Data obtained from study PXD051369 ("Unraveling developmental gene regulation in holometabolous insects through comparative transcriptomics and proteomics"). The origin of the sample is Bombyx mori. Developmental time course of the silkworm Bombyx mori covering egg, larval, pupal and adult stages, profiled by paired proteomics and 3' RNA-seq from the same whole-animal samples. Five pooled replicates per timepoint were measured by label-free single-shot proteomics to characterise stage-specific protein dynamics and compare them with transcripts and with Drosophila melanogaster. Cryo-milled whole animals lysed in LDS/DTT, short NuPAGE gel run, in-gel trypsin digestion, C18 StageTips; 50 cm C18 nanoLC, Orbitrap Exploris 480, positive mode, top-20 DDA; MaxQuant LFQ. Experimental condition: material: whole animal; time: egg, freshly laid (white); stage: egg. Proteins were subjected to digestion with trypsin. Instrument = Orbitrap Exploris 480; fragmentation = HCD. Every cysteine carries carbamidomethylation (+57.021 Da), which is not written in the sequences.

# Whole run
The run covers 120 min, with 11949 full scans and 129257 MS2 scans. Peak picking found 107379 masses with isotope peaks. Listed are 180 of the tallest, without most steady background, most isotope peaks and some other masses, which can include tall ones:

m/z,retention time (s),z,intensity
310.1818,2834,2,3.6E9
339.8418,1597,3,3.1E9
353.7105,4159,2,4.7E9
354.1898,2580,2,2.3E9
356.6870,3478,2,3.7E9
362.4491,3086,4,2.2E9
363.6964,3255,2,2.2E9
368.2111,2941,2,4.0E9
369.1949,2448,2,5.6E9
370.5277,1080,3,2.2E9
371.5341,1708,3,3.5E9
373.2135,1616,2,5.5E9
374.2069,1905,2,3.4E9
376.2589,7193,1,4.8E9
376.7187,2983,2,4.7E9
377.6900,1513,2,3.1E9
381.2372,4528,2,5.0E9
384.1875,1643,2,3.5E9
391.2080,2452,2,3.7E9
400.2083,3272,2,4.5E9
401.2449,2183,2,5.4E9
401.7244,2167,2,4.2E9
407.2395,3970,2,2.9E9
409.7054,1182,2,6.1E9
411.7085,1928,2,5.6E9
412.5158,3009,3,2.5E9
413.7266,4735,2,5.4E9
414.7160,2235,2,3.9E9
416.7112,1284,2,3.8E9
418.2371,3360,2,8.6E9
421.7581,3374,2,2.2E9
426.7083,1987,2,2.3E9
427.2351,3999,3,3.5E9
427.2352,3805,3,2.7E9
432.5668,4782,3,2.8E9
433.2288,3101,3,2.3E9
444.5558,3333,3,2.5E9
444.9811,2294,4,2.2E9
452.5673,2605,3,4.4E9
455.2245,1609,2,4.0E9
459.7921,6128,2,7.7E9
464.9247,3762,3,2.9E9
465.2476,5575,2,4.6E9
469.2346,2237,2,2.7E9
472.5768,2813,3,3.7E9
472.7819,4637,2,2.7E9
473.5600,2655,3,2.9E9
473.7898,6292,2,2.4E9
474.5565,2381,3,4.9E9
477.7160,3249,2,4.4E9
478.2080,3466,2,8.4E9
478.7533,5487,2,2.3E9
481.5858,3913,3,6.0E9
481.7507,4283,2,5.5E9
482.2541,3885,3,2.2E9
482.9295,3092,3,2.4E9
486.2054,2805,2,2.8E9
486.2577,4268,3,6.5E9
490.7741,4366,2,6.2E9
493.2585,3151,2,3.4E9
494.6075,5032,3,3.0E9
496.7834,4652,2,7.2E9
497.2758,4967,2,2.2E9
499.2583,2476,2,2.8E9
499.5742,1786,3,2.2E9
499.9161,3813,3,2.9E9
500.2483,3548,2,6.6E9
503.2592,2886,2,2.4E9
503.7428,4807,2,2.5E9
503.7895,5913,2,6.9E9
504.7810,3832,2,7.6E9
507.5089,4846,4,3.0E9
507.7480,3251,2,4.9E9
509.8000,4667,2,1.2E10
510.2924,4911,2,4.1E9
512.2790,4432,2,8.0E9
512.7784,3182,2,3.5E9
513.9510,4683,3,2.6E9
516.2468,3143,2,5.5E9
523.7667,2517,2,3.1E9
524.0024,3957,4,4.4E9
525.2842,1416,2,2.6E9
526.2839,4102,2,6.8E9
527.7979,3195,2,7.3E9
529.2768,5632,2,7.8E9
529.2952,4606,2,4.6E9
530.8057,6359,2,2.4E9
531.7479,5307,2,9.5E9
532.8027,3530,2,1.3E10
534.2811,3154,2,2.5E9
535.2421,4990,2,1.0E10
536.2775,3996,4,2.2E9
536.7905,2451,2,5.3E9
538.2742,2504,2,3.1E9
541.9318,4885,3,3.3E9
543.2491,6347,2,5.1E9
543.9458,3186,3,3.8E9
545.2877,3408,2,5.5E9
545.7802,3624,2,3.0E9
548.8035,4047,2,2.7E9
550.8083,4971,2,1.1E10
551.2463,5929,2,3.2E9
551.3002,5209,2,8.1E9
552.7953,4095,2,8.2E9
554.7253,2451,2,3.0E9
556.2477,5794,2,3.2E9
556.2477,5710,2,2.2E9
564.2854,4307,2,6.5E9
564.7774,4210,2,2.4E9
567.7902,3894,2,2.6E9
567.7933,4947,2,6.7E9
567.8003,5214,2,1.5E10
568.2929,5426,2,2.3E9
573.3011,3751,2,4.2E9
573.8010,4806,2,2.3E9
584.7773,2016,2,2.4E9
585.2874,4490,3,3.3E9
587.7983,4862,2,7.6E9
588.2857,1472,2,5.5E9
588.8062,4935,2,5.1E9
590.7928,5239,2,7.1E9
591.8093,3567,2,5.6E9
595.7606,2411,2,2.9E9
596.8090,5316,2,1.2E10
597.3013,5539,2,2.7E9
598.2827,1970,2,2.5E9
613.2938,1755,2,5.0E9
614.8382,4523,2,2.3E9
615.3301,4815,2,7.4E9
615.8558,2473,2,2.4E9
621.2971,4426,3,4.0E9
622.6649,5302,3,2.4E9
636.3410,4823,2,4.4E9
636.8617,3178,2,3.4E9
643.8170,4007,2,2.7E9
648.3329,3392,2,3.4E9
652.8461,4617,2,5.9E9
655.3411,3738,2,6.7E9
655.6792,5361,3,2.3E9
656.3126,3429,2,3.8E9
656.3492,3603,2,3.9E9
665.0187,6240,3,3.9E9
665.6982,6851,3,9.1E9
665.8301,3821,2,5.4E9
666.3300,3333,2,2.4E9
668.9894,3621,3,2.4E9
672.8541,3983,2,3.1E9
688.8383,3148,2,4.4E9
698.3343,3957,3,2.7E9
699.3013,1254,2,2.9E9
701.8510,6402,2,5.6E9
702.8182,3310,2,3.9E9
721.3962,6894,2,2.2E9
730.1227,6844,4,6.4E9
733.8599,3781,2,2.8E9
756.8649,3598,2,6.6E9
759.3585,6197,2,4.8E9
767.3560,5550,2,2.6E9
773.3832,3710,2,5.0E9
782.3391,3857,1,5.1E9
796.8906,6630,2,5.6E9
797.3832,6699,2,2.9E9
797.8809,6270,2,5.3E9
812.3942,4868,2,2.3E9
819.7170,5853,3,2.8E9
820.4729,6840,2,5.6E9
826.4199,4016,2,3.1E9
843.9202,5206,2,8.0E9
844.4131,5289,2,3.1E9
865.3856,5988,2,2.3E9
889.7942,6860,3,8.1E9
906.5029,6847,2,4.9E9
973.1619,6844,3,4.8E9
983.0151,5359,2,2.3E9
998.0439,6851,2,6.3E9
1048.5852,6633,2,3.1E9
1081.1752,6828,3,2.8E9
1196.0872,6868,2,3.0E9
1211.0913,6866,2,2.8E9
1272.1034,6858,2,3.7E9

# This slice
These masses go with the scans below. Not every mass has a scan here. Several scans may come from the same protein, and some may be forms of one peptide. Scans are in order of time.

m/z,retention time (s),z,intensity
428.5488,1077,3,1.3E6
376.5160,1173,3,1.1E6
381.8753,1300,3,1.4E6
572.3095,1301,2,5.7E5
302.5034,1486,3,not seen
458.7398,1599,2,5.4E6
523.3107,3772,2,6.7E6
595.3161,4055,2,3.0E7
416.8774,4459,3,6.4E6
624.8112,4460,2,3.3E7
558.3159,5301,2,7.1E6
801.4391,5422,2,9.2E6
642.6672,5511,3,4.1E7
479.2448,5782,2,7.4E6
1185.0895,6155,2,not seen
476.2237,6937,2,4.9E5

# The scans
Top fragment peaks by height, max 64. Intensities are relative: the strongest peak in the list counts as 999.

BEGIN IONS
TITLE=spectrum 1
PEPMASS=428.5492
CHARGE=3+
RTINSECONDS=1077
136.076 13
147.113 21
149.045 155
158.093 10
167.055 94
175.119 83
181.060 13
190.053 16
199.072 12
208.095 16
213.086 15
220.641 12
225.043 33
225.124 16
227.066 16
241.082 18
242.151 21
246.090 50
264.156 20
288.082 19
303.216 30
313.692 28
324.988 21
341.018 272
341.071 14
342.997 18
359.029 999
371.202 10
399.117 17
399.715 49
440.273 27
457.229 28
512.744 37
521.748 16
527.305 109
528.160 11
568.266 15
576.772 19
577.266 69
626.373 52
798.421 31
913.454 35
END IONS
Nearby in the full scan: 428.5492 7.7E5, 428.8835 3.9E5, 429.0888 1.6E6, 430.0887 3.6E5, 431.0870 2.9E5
Proposed sequence: LQEDGDVSHKR
Posterior probability: 99%
Close rivals: none in contention
Protein: Arp2/3 complex 34 kDa subunit (A0A8R1WKH7)
Fragment ions: 158.093 -> y1-NH3; 175.119 -> y1; 220.641 -> y3 2+; 225.124 -> b2-NH3; 242.151 -> b2; 264.156 -> y4 2+; 288.082 -> int. DGD; 303.216 -> y2; 313.692 -> y5 2+; 371.202 -> y6 2+; 399.715 -> y7 2+; 440.273 -> y3; 457.229 -> y8 2+; 512.744 -> y9-H2O 2+; 521.748 -> y9 2+; 527.305 -> y4; 576.772 -> y10-H2O 2+; 577.266 -> y10-NH3 2+; 626.373 -> y5; 798.421 -> y7; 913.454 -> y8

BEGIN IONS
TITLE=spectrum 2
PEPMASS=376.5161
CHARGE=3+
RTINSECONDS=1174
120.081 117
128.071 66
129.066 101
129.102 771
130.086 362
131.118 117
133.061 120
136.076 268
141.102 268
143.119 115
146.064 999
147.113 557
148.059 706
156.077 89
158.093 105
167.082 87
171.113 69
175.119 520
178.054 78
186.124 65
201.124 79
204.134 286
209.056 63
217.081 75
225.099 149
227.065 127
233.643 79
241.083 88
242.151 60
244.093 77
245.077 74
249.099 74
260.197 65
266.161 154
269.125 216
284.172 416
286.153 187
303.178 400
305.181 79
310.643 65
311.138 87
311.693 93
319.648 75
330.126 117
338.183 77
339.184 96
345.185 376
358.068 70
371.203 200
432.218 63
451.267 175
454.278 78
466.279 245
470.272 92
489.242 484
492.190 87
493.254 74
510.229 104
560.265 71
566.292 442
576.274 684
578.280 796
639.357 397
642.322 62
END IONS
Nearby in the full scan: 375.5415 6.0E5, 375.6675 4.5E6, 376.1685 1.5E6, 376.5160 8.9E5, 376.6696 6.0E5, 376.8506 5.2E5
Compared with scan 1, the neutral mass is about 156.10 Da lighter. Shared peaks include that scan's b2. Shifted by that mass: scan 1's y2 to 147.113 (y1 here), y3 to 284.172 (y2 here), y4 to 371.203 (y3 here), y5 to 470.272 (y4 here), y7 to 642.322 (y6 here).
Proposed sequence: LQEDGDVSHK
Posterior probability: 90%
Close rivals: none in contention
Protein: Arp2/3 complex 34 kDa subunit (A0A8R1WKH7)
Fragment ions: 129.102 -> y1-H2O; 130.086 -> y1-NH3; 147.113 -> y1; 242.151 -> b2; 266.161 -> y2-H2O; 284.172 -> y2; 371.203 -> y3; 470.272 -> y4; 642.322 -> y6

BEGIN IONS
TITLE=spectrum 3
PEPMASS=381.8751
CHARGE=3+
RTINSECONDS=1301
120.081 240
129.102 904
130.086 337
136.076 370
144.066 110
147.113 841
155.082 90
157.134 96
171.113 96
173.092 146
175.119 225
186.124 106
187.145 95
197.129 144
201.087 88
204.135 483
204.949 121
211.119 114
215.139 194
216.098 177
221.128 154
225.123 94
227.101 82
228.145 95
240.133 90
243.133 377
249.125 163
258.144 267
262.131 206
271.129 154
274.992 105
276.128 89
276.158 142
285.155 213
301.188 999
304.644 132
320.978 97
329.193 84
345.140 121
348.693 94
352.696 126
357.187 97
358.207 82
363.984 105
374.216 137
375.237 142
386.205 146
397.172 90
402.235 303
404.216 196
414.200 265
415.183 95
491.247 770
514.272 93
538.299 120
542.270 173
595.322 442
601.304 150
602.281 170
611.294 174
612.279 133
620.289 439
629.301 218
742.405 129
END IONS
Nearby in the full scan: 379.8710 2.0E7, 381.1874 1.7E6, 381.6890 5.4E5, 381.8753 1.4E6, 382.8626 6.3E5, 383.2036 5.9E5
Proposed sequence: AREQGSLTPGK
Posterior probability: 99%
Close rivals: none in contention
Protein: Uncharacterized protein (101737963, A0A8R2ANB9)
Fragment ions: 129.102 -> y1-H2O; 130.086 -> y1-NH3; 147.113 -> y1; 186.124 -> y2-H2O; 204.135 -> y2; 211.119 -> b2-NH3; 228.145 -> b2; 240.133 -> int. GSL-H2O; 258.144 -> int. GSL; 301.188 -> y3; 329.193 -> a3; 357.187 -> b3; 386.205 -> int. QGSL; 402.235 -> y4; 514.272 -> a5; 542.270 -> b5; 601.304 -> a6; 611.294 -> b6-H2O; 612.279 -> b6-NH3; 629.301 -> b6

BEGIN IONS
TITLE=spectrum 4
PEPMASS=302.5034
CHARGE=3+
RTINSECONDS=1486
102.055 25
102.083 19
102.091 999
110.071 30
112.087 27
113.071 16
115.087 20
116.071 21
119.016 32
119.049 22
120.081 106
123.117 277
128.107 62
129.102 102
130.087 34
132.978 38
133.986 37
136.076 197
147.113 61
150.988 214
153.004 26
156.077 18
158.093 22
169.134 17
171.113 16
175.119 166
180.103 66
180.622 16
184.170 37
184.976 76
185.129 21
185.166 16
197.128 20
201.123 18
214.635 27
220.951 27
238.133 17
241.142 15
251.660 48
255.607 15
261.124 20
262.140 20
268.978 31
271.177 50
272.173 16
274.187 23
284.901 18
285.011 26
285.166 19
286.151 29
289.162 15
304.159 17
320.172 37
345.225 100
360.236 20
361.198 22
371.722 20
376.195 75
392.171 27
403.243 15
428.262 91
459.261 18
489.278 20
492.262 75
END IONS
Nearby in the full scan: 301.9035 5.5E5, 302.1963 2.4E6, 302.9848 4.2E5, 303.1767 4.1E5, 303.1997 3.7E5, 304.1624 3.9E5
Proposed sequence: YRPLSNR
Posterior probability: 90%
Close rivals: none in contention
Protein: dihydrofolate reductase (101745190, J7GQW2)
Fragment ions: 112.087 -> immonium R-NH3; 136.076 -> immonium Y; 158.093 -> y1-NH3; 175.119 -> y1; 289.162 -> y2; 320.172 -> b2; 371.722 -> y6 2+; 376.195 -> y3; 489.278 -> y4

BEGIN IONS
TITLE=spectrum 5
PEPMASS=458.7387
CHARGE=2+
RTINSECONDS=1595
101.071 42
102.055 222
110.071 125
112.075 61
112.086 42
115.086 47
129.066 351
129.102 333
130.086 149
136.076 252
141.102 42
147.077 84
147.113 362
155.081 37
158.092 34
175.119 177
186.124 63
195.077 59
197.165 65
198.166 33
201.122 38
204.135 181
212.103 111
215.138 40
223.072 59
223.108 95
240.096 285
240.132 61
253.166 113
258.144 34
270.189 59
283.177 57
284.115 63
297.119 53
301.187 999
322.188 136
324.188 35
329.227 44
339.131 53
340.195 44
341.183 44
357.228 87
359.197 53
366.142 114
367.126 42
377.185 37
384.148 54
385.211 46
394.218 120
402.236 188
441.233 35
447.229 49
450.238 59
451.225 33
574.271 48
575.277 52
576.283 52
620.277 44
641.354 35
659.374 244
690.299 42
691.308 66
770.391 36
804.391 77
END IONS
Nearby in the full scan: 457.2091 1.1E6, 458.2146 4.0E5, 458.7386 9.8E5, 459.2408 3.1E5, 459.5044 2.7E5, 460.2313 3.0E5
Relative to scan 3, the neutral mass is about 227.14 Da lighter. The peaks in common include scan 3's y1, y2, y3 and y4.
Proposed sequence: EQGSLTPGK
Posterior probability: 95%
Close rivals: none in contention
Protein: Uncharacterized protein (101737963, A0A8R2ANB9)
Fragment ions: 101.071 -> immonium Q; 102.055 -> a1; 129.102 -> y1-H2O; 130.086 -> y1-NH3; 147.113 -> y1; 155.081 -> int. PG; 186.124 -> y2-H2O; 201.122 -> int. SL; 204.135 -> y2; 215.138 -> int. LT; 240.096 -> b2-H2O; 240.132 -> int. GSL-H2O; 258.144 -> int. GSL; 283.177 -> y3-H2O; 297.119 -> b3-H2O; 301.187 -> y3; 384.148 -> b4-H2O; 385.211 -> y4-NH3; 394.218 -> y8 2+; 402.236 -> y4; 659.374 -> y7

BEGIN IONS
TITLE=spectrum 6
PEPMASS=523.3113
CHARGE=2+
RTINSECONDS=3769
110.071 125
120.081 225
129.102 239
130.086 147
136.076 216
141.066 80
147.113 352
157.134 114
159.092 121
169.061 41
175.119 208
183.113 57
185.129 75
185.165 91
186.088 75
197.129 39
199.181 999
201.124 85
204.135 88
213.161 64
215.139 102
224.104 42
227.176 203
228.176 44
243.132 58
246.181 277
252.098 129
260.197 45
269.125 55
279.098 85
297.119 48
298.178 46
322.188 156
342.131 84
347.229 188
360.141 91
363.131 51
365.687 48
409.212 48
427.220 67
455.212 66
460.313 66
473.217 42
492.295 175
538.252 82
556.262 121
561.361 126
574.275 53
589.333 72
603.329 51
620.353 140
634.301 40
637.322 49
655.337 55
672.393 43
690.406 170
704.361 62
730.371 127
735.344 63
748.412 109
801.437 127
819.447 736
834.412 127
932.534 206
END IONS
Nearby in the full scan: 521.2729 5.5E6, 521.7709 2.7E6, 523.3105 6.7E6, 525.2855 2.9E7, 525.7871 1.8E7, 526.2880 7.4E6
Proposed sequence: IIEETLTVK
Posterior probability: 99%
Close rivals: none in contention
Protein: Arp2/3 complex 34 kDa subunit (A0A8R1WKH7)
Fragment ions: 129.102 -> y1-H2O; 130.086 -> y1-NH3; 147.113 -> y1; 183.113 -> int. TV-H2O; 197.129 -> int. TL-H2O; 199.181 -> a2; 201.124 -> int. TV; 215.139 -> int. TL; 227.176 -> b2; 243.132 -> int. IE; 246.181 -> y2; 342.131 -> int. EET-H2O; 347.229 -> y3; 360.141 -> int. EET; 460.313 -> y4; 561.361 -> y5; 672.393 -> y6-H2O; 690.406 -> y6; 801.437 -> y7-H2O; 819.447 -> y7; 932.534 -> y8

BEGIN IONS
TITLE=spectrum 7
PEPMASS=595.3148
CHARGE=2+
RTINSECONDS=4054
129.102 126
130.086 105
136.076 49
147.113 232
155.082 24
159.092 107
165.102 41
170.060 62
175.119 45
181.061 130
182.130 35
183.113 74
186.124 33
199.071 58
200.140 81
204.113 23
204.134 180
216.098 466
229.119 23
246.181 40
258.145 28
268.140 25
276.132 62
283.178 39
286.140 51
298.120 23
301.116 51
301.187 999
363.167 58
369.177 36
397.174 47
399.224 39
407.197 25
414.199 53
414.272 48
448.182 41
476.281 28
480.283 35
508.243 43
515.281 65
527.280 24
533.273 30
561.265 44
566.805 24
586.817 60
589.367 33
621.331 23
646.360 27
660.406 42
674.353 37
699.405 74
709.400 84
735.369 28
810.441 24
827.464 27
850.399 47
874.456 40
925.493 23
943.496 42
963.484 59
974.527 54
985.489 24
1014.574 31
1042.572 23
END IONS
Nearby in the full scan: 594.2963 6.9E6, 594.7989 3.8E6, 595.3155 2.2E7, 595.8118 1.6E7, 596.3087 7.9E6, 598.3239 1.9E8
Proposed sequence: SQFQGDLIPGK
Posterior probability: 99%
Close rivals: none in contention
Protein: Uncharacterized protein (101737963, A0A8R2ANB9)
Fragment ions: 129.102 -> y1-H2O; 130.086 -> y1-NH3; 147.113 -> y1; 155.082 -> int. PG; 186.124 -> y2-H2O; 199.071 -> b2-NH3; 204.134 -> y2; 216.098 -> b2; 229.119 -> int. DL; 283.178 -> y3-H2O; 286.140 -> int. GDL; 301.116 -> int. QGD; 301.187 -> y3; 363.167 -> b3; 399.224 -> int. GDLI; 414.199 -> int. QGDL; 414.272 -> y4; 448.182 -> int. FQGD; 699.405 -> y7; 810.441 -> y8-NH3; 827.464 -> y8; 974.527 -> y9
Another precursor seems to contribute: QVLDNLTMEK, 2+, precursor 595.81. Ions: 407.197 -> y3; 508.243 -> y4; 621.331 -> y5; 735.369 -> y6; 850.399 -> y7; 963.484 -> y8

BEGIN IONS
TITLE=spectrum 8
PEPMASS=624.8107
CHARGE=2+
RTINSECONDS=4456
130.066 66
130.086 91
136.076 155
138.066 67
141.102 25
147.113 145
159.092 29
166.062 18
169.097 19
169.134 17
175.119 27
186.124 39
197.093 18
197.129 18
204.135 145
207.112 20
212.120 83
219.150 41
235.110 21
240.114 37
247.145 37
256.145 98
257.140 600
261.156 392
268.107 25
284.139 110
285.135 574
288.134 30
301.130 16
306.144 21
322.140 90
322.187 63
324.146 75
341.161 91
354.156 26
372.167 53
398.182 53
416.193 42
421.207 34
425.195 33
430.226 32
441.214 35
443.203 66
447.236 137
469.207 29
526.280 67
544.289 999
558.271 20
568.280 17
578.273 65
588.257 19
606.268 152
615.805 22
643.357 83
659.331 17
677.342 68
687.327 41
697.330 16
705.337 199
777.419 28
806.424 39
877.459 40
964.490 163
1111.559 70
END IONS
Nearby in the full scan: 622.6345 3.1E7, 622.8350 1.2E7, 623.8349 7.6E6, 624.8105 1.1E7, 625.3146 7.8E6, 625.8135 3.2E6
Proposed sequence: HFSAYVPWGGK
Posterior probability: 99%
Close rivals: none in contention
Protein: Uncharacterized protein (101737963, A0A8R2ANB9)
Fragment ions: 130.086 -> y1-NH3; 136.076 -> immonium Y; 147.113 -> y1; 159.092 -> immonium W; 169.134 -> int. VP-CO; 186.124 -> y2-H2O; 197.129 -> int. VP; 204.135 -> y2; 207.112 -> int. FS-CO; 235.110 -> int. FS; 256.145 -> int. PW-CO; 257.140 -> a2; 261.156 -> y3; 284.139 -> int. PW; 285.135 -> b2; 288.134 -> int. FSA-H2O; 301.130 -> int. WGG; 306.144 -> int. FSA; 322.140 -> int. SAY; 341.161 -> int. PWG; 354.156 -> b3-H2O; 372.167 -> b3; 398.182 -> int. PWGG; 421.207 -> int. SAYV; 425.195 -> b4-H2O; 443.203 -> b4; 447.236 -> y4; 469.207 -> int. FSAY; 544.289 -> y5; 578.273 -> a5; 588.257 -> b5-H2O; 606.268 -> b5; 615.805 -> p-H2O 2+; 643.357 -> y6; 677.342 -> a6; 687.327 -> b6-H2O; 705.337 -> b6; 806.424 -> y7; 877.459 -> y8; 964.490 -> y9; 1111.559 -> y10

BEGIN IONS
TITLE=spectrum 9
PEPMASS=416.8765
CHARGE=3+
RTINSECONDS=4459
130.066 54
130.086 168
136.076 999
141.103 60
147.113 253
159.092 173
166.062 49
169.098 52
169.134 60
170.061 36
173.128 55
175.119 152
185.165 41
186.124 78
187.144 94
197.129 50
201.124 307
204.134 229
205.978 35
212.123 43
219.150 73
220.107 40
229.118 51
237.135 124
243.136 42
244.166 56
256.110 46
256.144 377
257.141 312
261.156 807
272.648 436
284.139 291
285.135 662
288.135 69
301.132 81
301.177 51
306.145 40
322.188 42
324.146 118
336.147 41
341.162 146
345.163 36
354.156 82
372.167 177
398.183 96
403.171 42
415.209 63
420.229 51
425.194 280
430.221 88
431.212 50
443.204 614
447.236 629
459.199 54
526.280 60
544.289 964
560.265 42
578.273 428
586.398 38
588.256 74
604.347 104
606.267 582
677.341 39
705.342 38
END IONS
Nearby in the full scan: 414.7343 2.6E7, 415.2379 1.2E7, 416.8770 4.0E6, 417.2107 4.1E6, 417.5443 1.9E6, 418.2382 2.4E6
Same neutral mass as scan 8, in a different charge state and at about the same time. Recurring here: scan 8's b4, b5, b6, y1, y2, y3, y4 and y5.
Proposed sequence: HFSAYVPWGGK
Posterior probability: 99%
Close rivals: none in contention
Protein: Uncharacterized protein (101737963, A0A8R2ANB9)
Fragment ions: 130.086 -> y1-NH3; 136.076 -> immonium Y; 147.113 -> y1; 159.092 -> immonium W; 169.134 -> int. VP-CO; 186.124 -> y2-H2O; 197.129 -> int. VP; 204.134 -> y2; 256.144 -> int. PW-CO; 257.141 -> a2; 261.156 -> y3; 272.648 -> y5 2+; 284.139 -> int. PW; 285.135 -> b2; 288.135 -> int. FSA-H2O; 301.132 -> int. WGG; 306.145 -> int. FSA; 341.162 -> int. PWG; 354.156 -> b3-H2O; 372.167 -> b3; 398.183 -> int. PWGG; 415.209 -> a4; 425.194 -> b4-H2O; 443.204 -> b4; 447.236 -> y4; 544.289 -> y5; 578.273 -> a5; 588.256 -> b5-H2O; 606.267 -> b5; 677.341 -> a6; 705.342 -> b6

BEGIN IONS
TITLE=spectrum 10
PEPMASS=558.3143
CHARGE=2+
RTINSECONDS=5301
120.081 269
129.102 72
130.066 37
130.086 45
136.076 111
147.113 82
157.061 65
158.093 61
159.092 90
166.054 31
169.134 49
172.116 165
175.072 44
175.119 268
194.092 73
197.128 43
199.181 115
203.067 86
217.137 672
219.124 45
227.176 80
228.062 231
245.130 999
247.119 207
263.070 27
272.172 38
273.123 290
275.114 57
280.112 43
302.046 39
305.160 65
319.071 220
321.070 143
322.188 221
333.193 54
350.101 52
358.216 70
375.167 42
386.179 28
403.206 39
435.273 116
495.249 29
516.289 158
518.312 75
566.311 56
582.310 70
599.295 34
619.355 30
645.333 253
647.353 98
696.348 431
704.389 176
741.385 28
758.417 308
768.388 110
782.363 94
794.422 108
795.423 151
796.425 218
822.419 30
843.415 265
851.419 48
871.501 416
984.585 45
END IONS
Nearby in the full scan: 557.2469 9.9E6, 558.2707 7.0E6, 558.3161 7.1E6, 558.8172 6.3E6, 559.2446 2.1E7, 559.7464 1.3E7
Proposed sequence: MILLEINNR
Posterior probability: 99%
Close rivals: none in contention
Protein: Arp2/3 complex 34 kDa subunit (A0A8R1WKH7)
Fragment ions: 158.093 -> y1-NH3; 175.119 -> y1; 217.137 -> a2; 245.130 -> b2; 358.216 -> b3; 386.179 -> y3-NH3; 403.206 -> y3; 516.289 -> y4; 645.333 -> y5; 741.385 -> y6-NH3; 758.417 -> y6; 871.501 -> y7; 984.585 -> y8
Another precursor seems to contribute: SDM[+15.9949]WM[+15.9949]IFR, 2+, precursor 559.25. Ions: 203.067 -> b2; 322.188 -> y2; 350.101 -> b3; 435.273 -> y3; 582.310 -> y4; 768.388 -> y5

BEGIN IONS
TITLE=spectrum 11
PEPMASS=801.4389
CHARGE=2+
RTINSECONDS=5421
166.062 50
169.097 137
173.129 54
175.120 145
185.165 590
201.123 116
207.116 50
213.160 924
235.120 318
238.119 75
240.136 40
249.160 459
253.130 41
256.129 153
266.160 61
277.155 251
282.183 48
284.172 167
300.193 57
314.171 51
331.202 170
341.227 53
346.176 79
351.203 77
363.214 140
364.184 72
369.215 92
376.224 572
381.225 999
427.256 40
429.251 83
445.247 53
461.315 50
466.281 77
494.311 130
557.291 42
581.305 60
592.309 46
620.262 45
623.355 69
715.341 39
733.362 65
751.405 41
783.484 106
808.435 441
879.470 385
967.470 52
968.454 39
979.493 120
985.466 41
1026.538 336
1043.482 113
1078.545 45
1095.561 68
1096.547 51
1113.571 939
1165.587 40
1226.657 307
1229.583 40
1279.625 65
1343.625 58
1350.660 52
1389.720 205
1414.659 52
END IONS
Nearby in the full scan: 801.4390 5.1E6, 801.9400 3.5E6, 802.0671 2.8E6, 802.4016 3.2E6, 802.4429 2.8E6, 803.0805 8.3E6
Proposed sequence: VLYISFAGQELPHK
Posterior probability: 99%
Close rivals: none in contention
Protein: Uncharacterized protein (101737963, A0A8R2ANB9)
Fragment ions: 173.129 -> int. IS-CO; 185.165 -> a2; 201.123 -> int. IS; 213.160 -> b2; 235.120 -> int. PH; 249.160 -> int. LY-CO; 266.160 -> y2-H2O; 277.155 -> int. LY; 284.172 -> y2; 363.214 -> y3-H2O; 376.224 -> b3; 381.225 -> y3; 494.311 -> y4; 557.291 -> y10 2+; 623.355 -> y5; 751.405 -> y6; 808.435 -> y7; 879.470 -> y8; 1026.538 -> y9; 1095.561 -> y10-H2O; 1096.547 -> y10-NH3; 1113.571 -> y10; 1226.657 -> y11; 1389.720 -> y12

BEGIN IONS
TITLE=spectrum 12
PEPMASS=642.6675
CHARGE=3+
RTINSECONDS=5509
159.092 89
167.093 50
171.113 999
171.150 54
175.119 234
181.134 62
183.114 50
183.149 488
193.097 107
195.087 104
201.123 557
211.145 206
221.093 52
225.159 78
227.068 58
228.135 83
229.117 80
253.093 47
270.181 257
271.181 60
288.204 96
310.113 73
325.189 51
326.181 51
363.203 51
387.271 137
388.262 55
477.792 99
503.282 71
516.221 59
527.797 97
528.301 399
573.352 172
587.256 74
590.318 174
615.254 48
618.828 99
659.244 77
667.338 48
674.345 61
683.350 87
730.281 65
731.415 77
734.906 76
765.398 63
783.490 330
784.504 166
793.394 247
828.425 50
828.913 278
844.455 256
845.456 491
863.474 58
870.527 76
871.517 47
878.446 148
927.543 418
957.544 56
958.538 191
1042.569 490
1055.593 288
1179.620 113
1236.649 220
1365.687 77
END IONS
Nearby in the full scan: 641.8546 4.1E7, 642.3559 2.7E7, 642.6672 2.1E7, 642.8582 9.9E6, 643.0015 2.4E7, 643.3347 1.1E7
Proposed sequence: AVVAGYEGHDGSPLWVIR
Posterior probability: 99%
Close rivals: none in contention
Protein: Uncharacterized protein (101737963, A0A8R2ANB9)
Fragment ions: 159.092 -> immonium W; 167.093 -> int. GH-CO; 171.113 -> b2; 175.119 -> y1; 183.149 -> int. PL-CO; 193.097 -> int. GY-CO; 195.087 -> int. GH; 211.145 -> int. PL; 221.093 -> int. GY; 228.135 -> int. VAG; 253.093 -> int. HD; 270.181 -> b3; 288.204 -> y2; 310.113 -> int. GHD; 387.271 -> y3; 573.352 -> y4; 590.318 -> y10 2+; 618.828 -> y11 2+; 674.345 -> y12-H2O 2+; 683.350 -> y12 2+; 783.490 -> y6; 793.394 -> y14 2+; 828.913 -> y15 2+; 870.527 -> y7; 878.446 -> y16 2+; 927.543 -> y8; 1042.569 -> y9; 1179.620 -> y10; 1236.649 -> y11; 1365.687 -> y12

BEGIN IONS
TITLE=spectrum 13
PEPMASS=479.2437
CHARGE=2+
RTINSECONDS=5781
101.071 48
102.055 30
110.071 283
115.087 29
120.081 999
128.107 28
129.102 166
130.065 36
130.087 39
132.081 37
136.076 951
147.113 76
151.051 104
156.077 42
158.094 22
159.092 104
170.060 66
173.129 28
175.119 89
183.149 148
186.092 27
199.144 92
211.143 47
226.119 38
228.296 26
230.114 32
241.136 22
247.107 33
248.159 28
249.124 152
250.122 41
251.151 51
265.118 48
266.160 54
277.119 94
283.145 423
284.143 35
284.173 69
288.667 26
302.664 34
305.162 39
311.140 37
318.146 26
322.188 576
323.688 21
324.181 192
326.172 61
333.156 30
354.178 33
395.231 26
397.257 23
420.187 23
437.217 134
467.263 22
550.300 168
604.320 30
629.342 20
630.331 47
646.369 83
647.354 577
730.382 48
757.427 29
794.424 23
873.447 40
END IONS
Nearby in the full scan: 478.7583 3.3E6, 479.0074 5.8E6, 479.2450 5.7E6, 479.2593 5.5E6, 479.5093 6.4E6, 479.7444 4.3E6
Proposed sequence: no reliable match

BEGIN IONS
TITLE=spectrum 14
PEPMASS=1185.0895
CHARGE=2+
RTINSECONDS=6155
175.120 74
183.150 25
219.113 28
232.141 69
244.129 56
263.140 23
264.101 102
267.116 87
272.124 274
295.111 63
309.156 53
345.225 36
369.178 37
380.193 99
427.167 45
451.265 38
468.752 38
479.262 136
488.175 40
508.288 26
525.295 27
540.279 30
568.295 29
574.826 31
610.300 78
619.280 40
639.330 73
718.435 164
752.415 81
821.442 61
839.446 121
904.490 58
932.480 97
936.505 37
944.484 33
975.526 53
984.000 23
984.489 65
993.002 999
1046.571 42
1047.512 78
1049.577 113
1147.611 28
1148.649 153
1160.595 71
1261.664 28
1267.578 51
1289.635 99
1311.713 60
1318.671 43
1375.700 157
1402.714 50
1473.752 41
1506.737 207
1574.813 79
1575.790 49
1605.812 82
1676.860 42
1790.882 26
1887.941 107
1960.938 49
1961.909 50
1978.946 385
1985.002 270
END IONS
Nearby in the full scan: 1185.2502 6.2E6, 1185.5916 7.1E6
Proposed sequence: DGVIPPNAVMGGNTAAGEPLYIGR
Posterior probability: 90%
Close rivals: none in contention
Protein: Uncharacterized protein (101737963, A0A8R2ANB9)
Fragment ions: 175.120 -> y1; 232.141 -> y2; 244.129 -> a3; 272.124 -> b3; 309.156 -> int. PPN; 345.225 -> y3; 380.193 -> int. PPNA; 479.262 -> int. PPNAV; 508.288 -> y4; 610.300 -> int. PPNAVM; 718.435 -> y6; 904.490 -> y8; 944.484 -> y19 2+; 975.526 -> y9; 984.000 -> y20-H2O 2+; 984.489 -> y20-NH3 2+; 993.002 -> y20 2+; 1046.571 -> y10; 1147.611 -> y11; 1261.664 -> y12; 1318.671 -> y13; 1375.700 -> y14; 1506.737 -> y15; 1605.812 -> y16; 1676.860 -> y17; 1790.882 -> y18; 1887.941 -> y19; 1985.002 -> y20

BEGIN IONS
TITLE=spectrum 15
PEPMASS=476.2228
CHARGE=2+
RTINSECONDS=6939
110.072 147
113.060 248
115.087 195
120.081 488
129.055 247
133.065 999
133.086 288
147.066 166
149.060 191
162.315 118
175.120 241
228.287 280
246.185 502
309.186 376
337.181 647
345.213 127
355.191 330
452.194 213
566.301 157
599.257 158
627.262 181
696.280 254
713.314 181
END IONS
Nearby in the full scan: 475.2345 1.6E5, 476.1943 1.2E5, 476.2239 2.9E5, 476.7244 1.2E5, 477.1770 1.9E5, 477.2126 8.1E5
Proposed sequence: no reliable match

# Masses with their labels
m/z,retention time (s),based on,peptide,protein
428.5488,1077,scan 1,LQEDGDVSHKR,Arp2/3 complex 34 kDa subunit (A0A8R1WKH7)
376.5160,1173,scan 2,LQEDGDVSHK,Arp2/3 complex 34 kDa subunit (A0A8R1WKH7)
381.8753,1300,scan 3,AREQGSLTPGK,Uncharacterized protein (A0A8R2ANB9)
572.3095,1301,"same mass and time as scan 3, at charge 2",AREQGSLTPGK,Uncharacterized protein (A0A8R2ANB9)
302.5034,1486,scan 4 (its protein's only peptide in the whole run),YRPLSNR,dihydrofolate reductase (J7GQW2) (rests on one peptide)
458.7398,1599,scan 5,EQGSLTPGK,Uncharacterized protein (A0A8R2ANB9)
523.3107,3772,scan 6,IIEETLTVK,Arp2/3 complex 34 kDa subunit (A0A8R1WKH7)
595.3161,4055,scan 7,SQFQGDLIPGK,Uncharacterized protein (A0A8R2ANB9)
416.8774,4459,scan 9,HFSAYVPWGGK,Uncharacterized protein (A0A8R2ANB9)
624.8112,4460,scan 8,HFSAYVPWGGK,Uncharacterized protein (A0A8R2ANB9)
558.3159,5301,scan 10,MILLEINNR,Arp2/3 complex 34 kDa subunit (A0A8R1WKH7)
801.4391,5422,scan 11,VLYISFAGQELPHK,Uncharacterized protein (A0A8R2ANB9)
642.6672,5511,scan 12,AVVAGYEGHDGSPLWVIR,Uncharacterized protein (A0A8R2ANB9)
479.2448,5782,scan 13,unknown,-
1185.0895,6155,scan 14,DGVIPPNAVMGGNTAAGEPLYIGR,Uncharacterized protein (A0A8R2ANB9)
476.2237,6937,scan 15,unknown,-

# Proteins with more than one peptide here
- Scans 1, 2, 6 and 10: 4 peptides of Arp2/3 complex 34 kDa subunit (A0A8R1WKH7). These scans cover residues 1-18 and 131-141 of its 303 residues.
- Scans 3, 5, 7, 8, 9, 11, 12 and 14: 7 peptides of Uncharacterized protein (101737963, A0A8R2ANB9). These scans cover residues 121-149, 154-164, 188-222 and 229-242 of its 250 residues.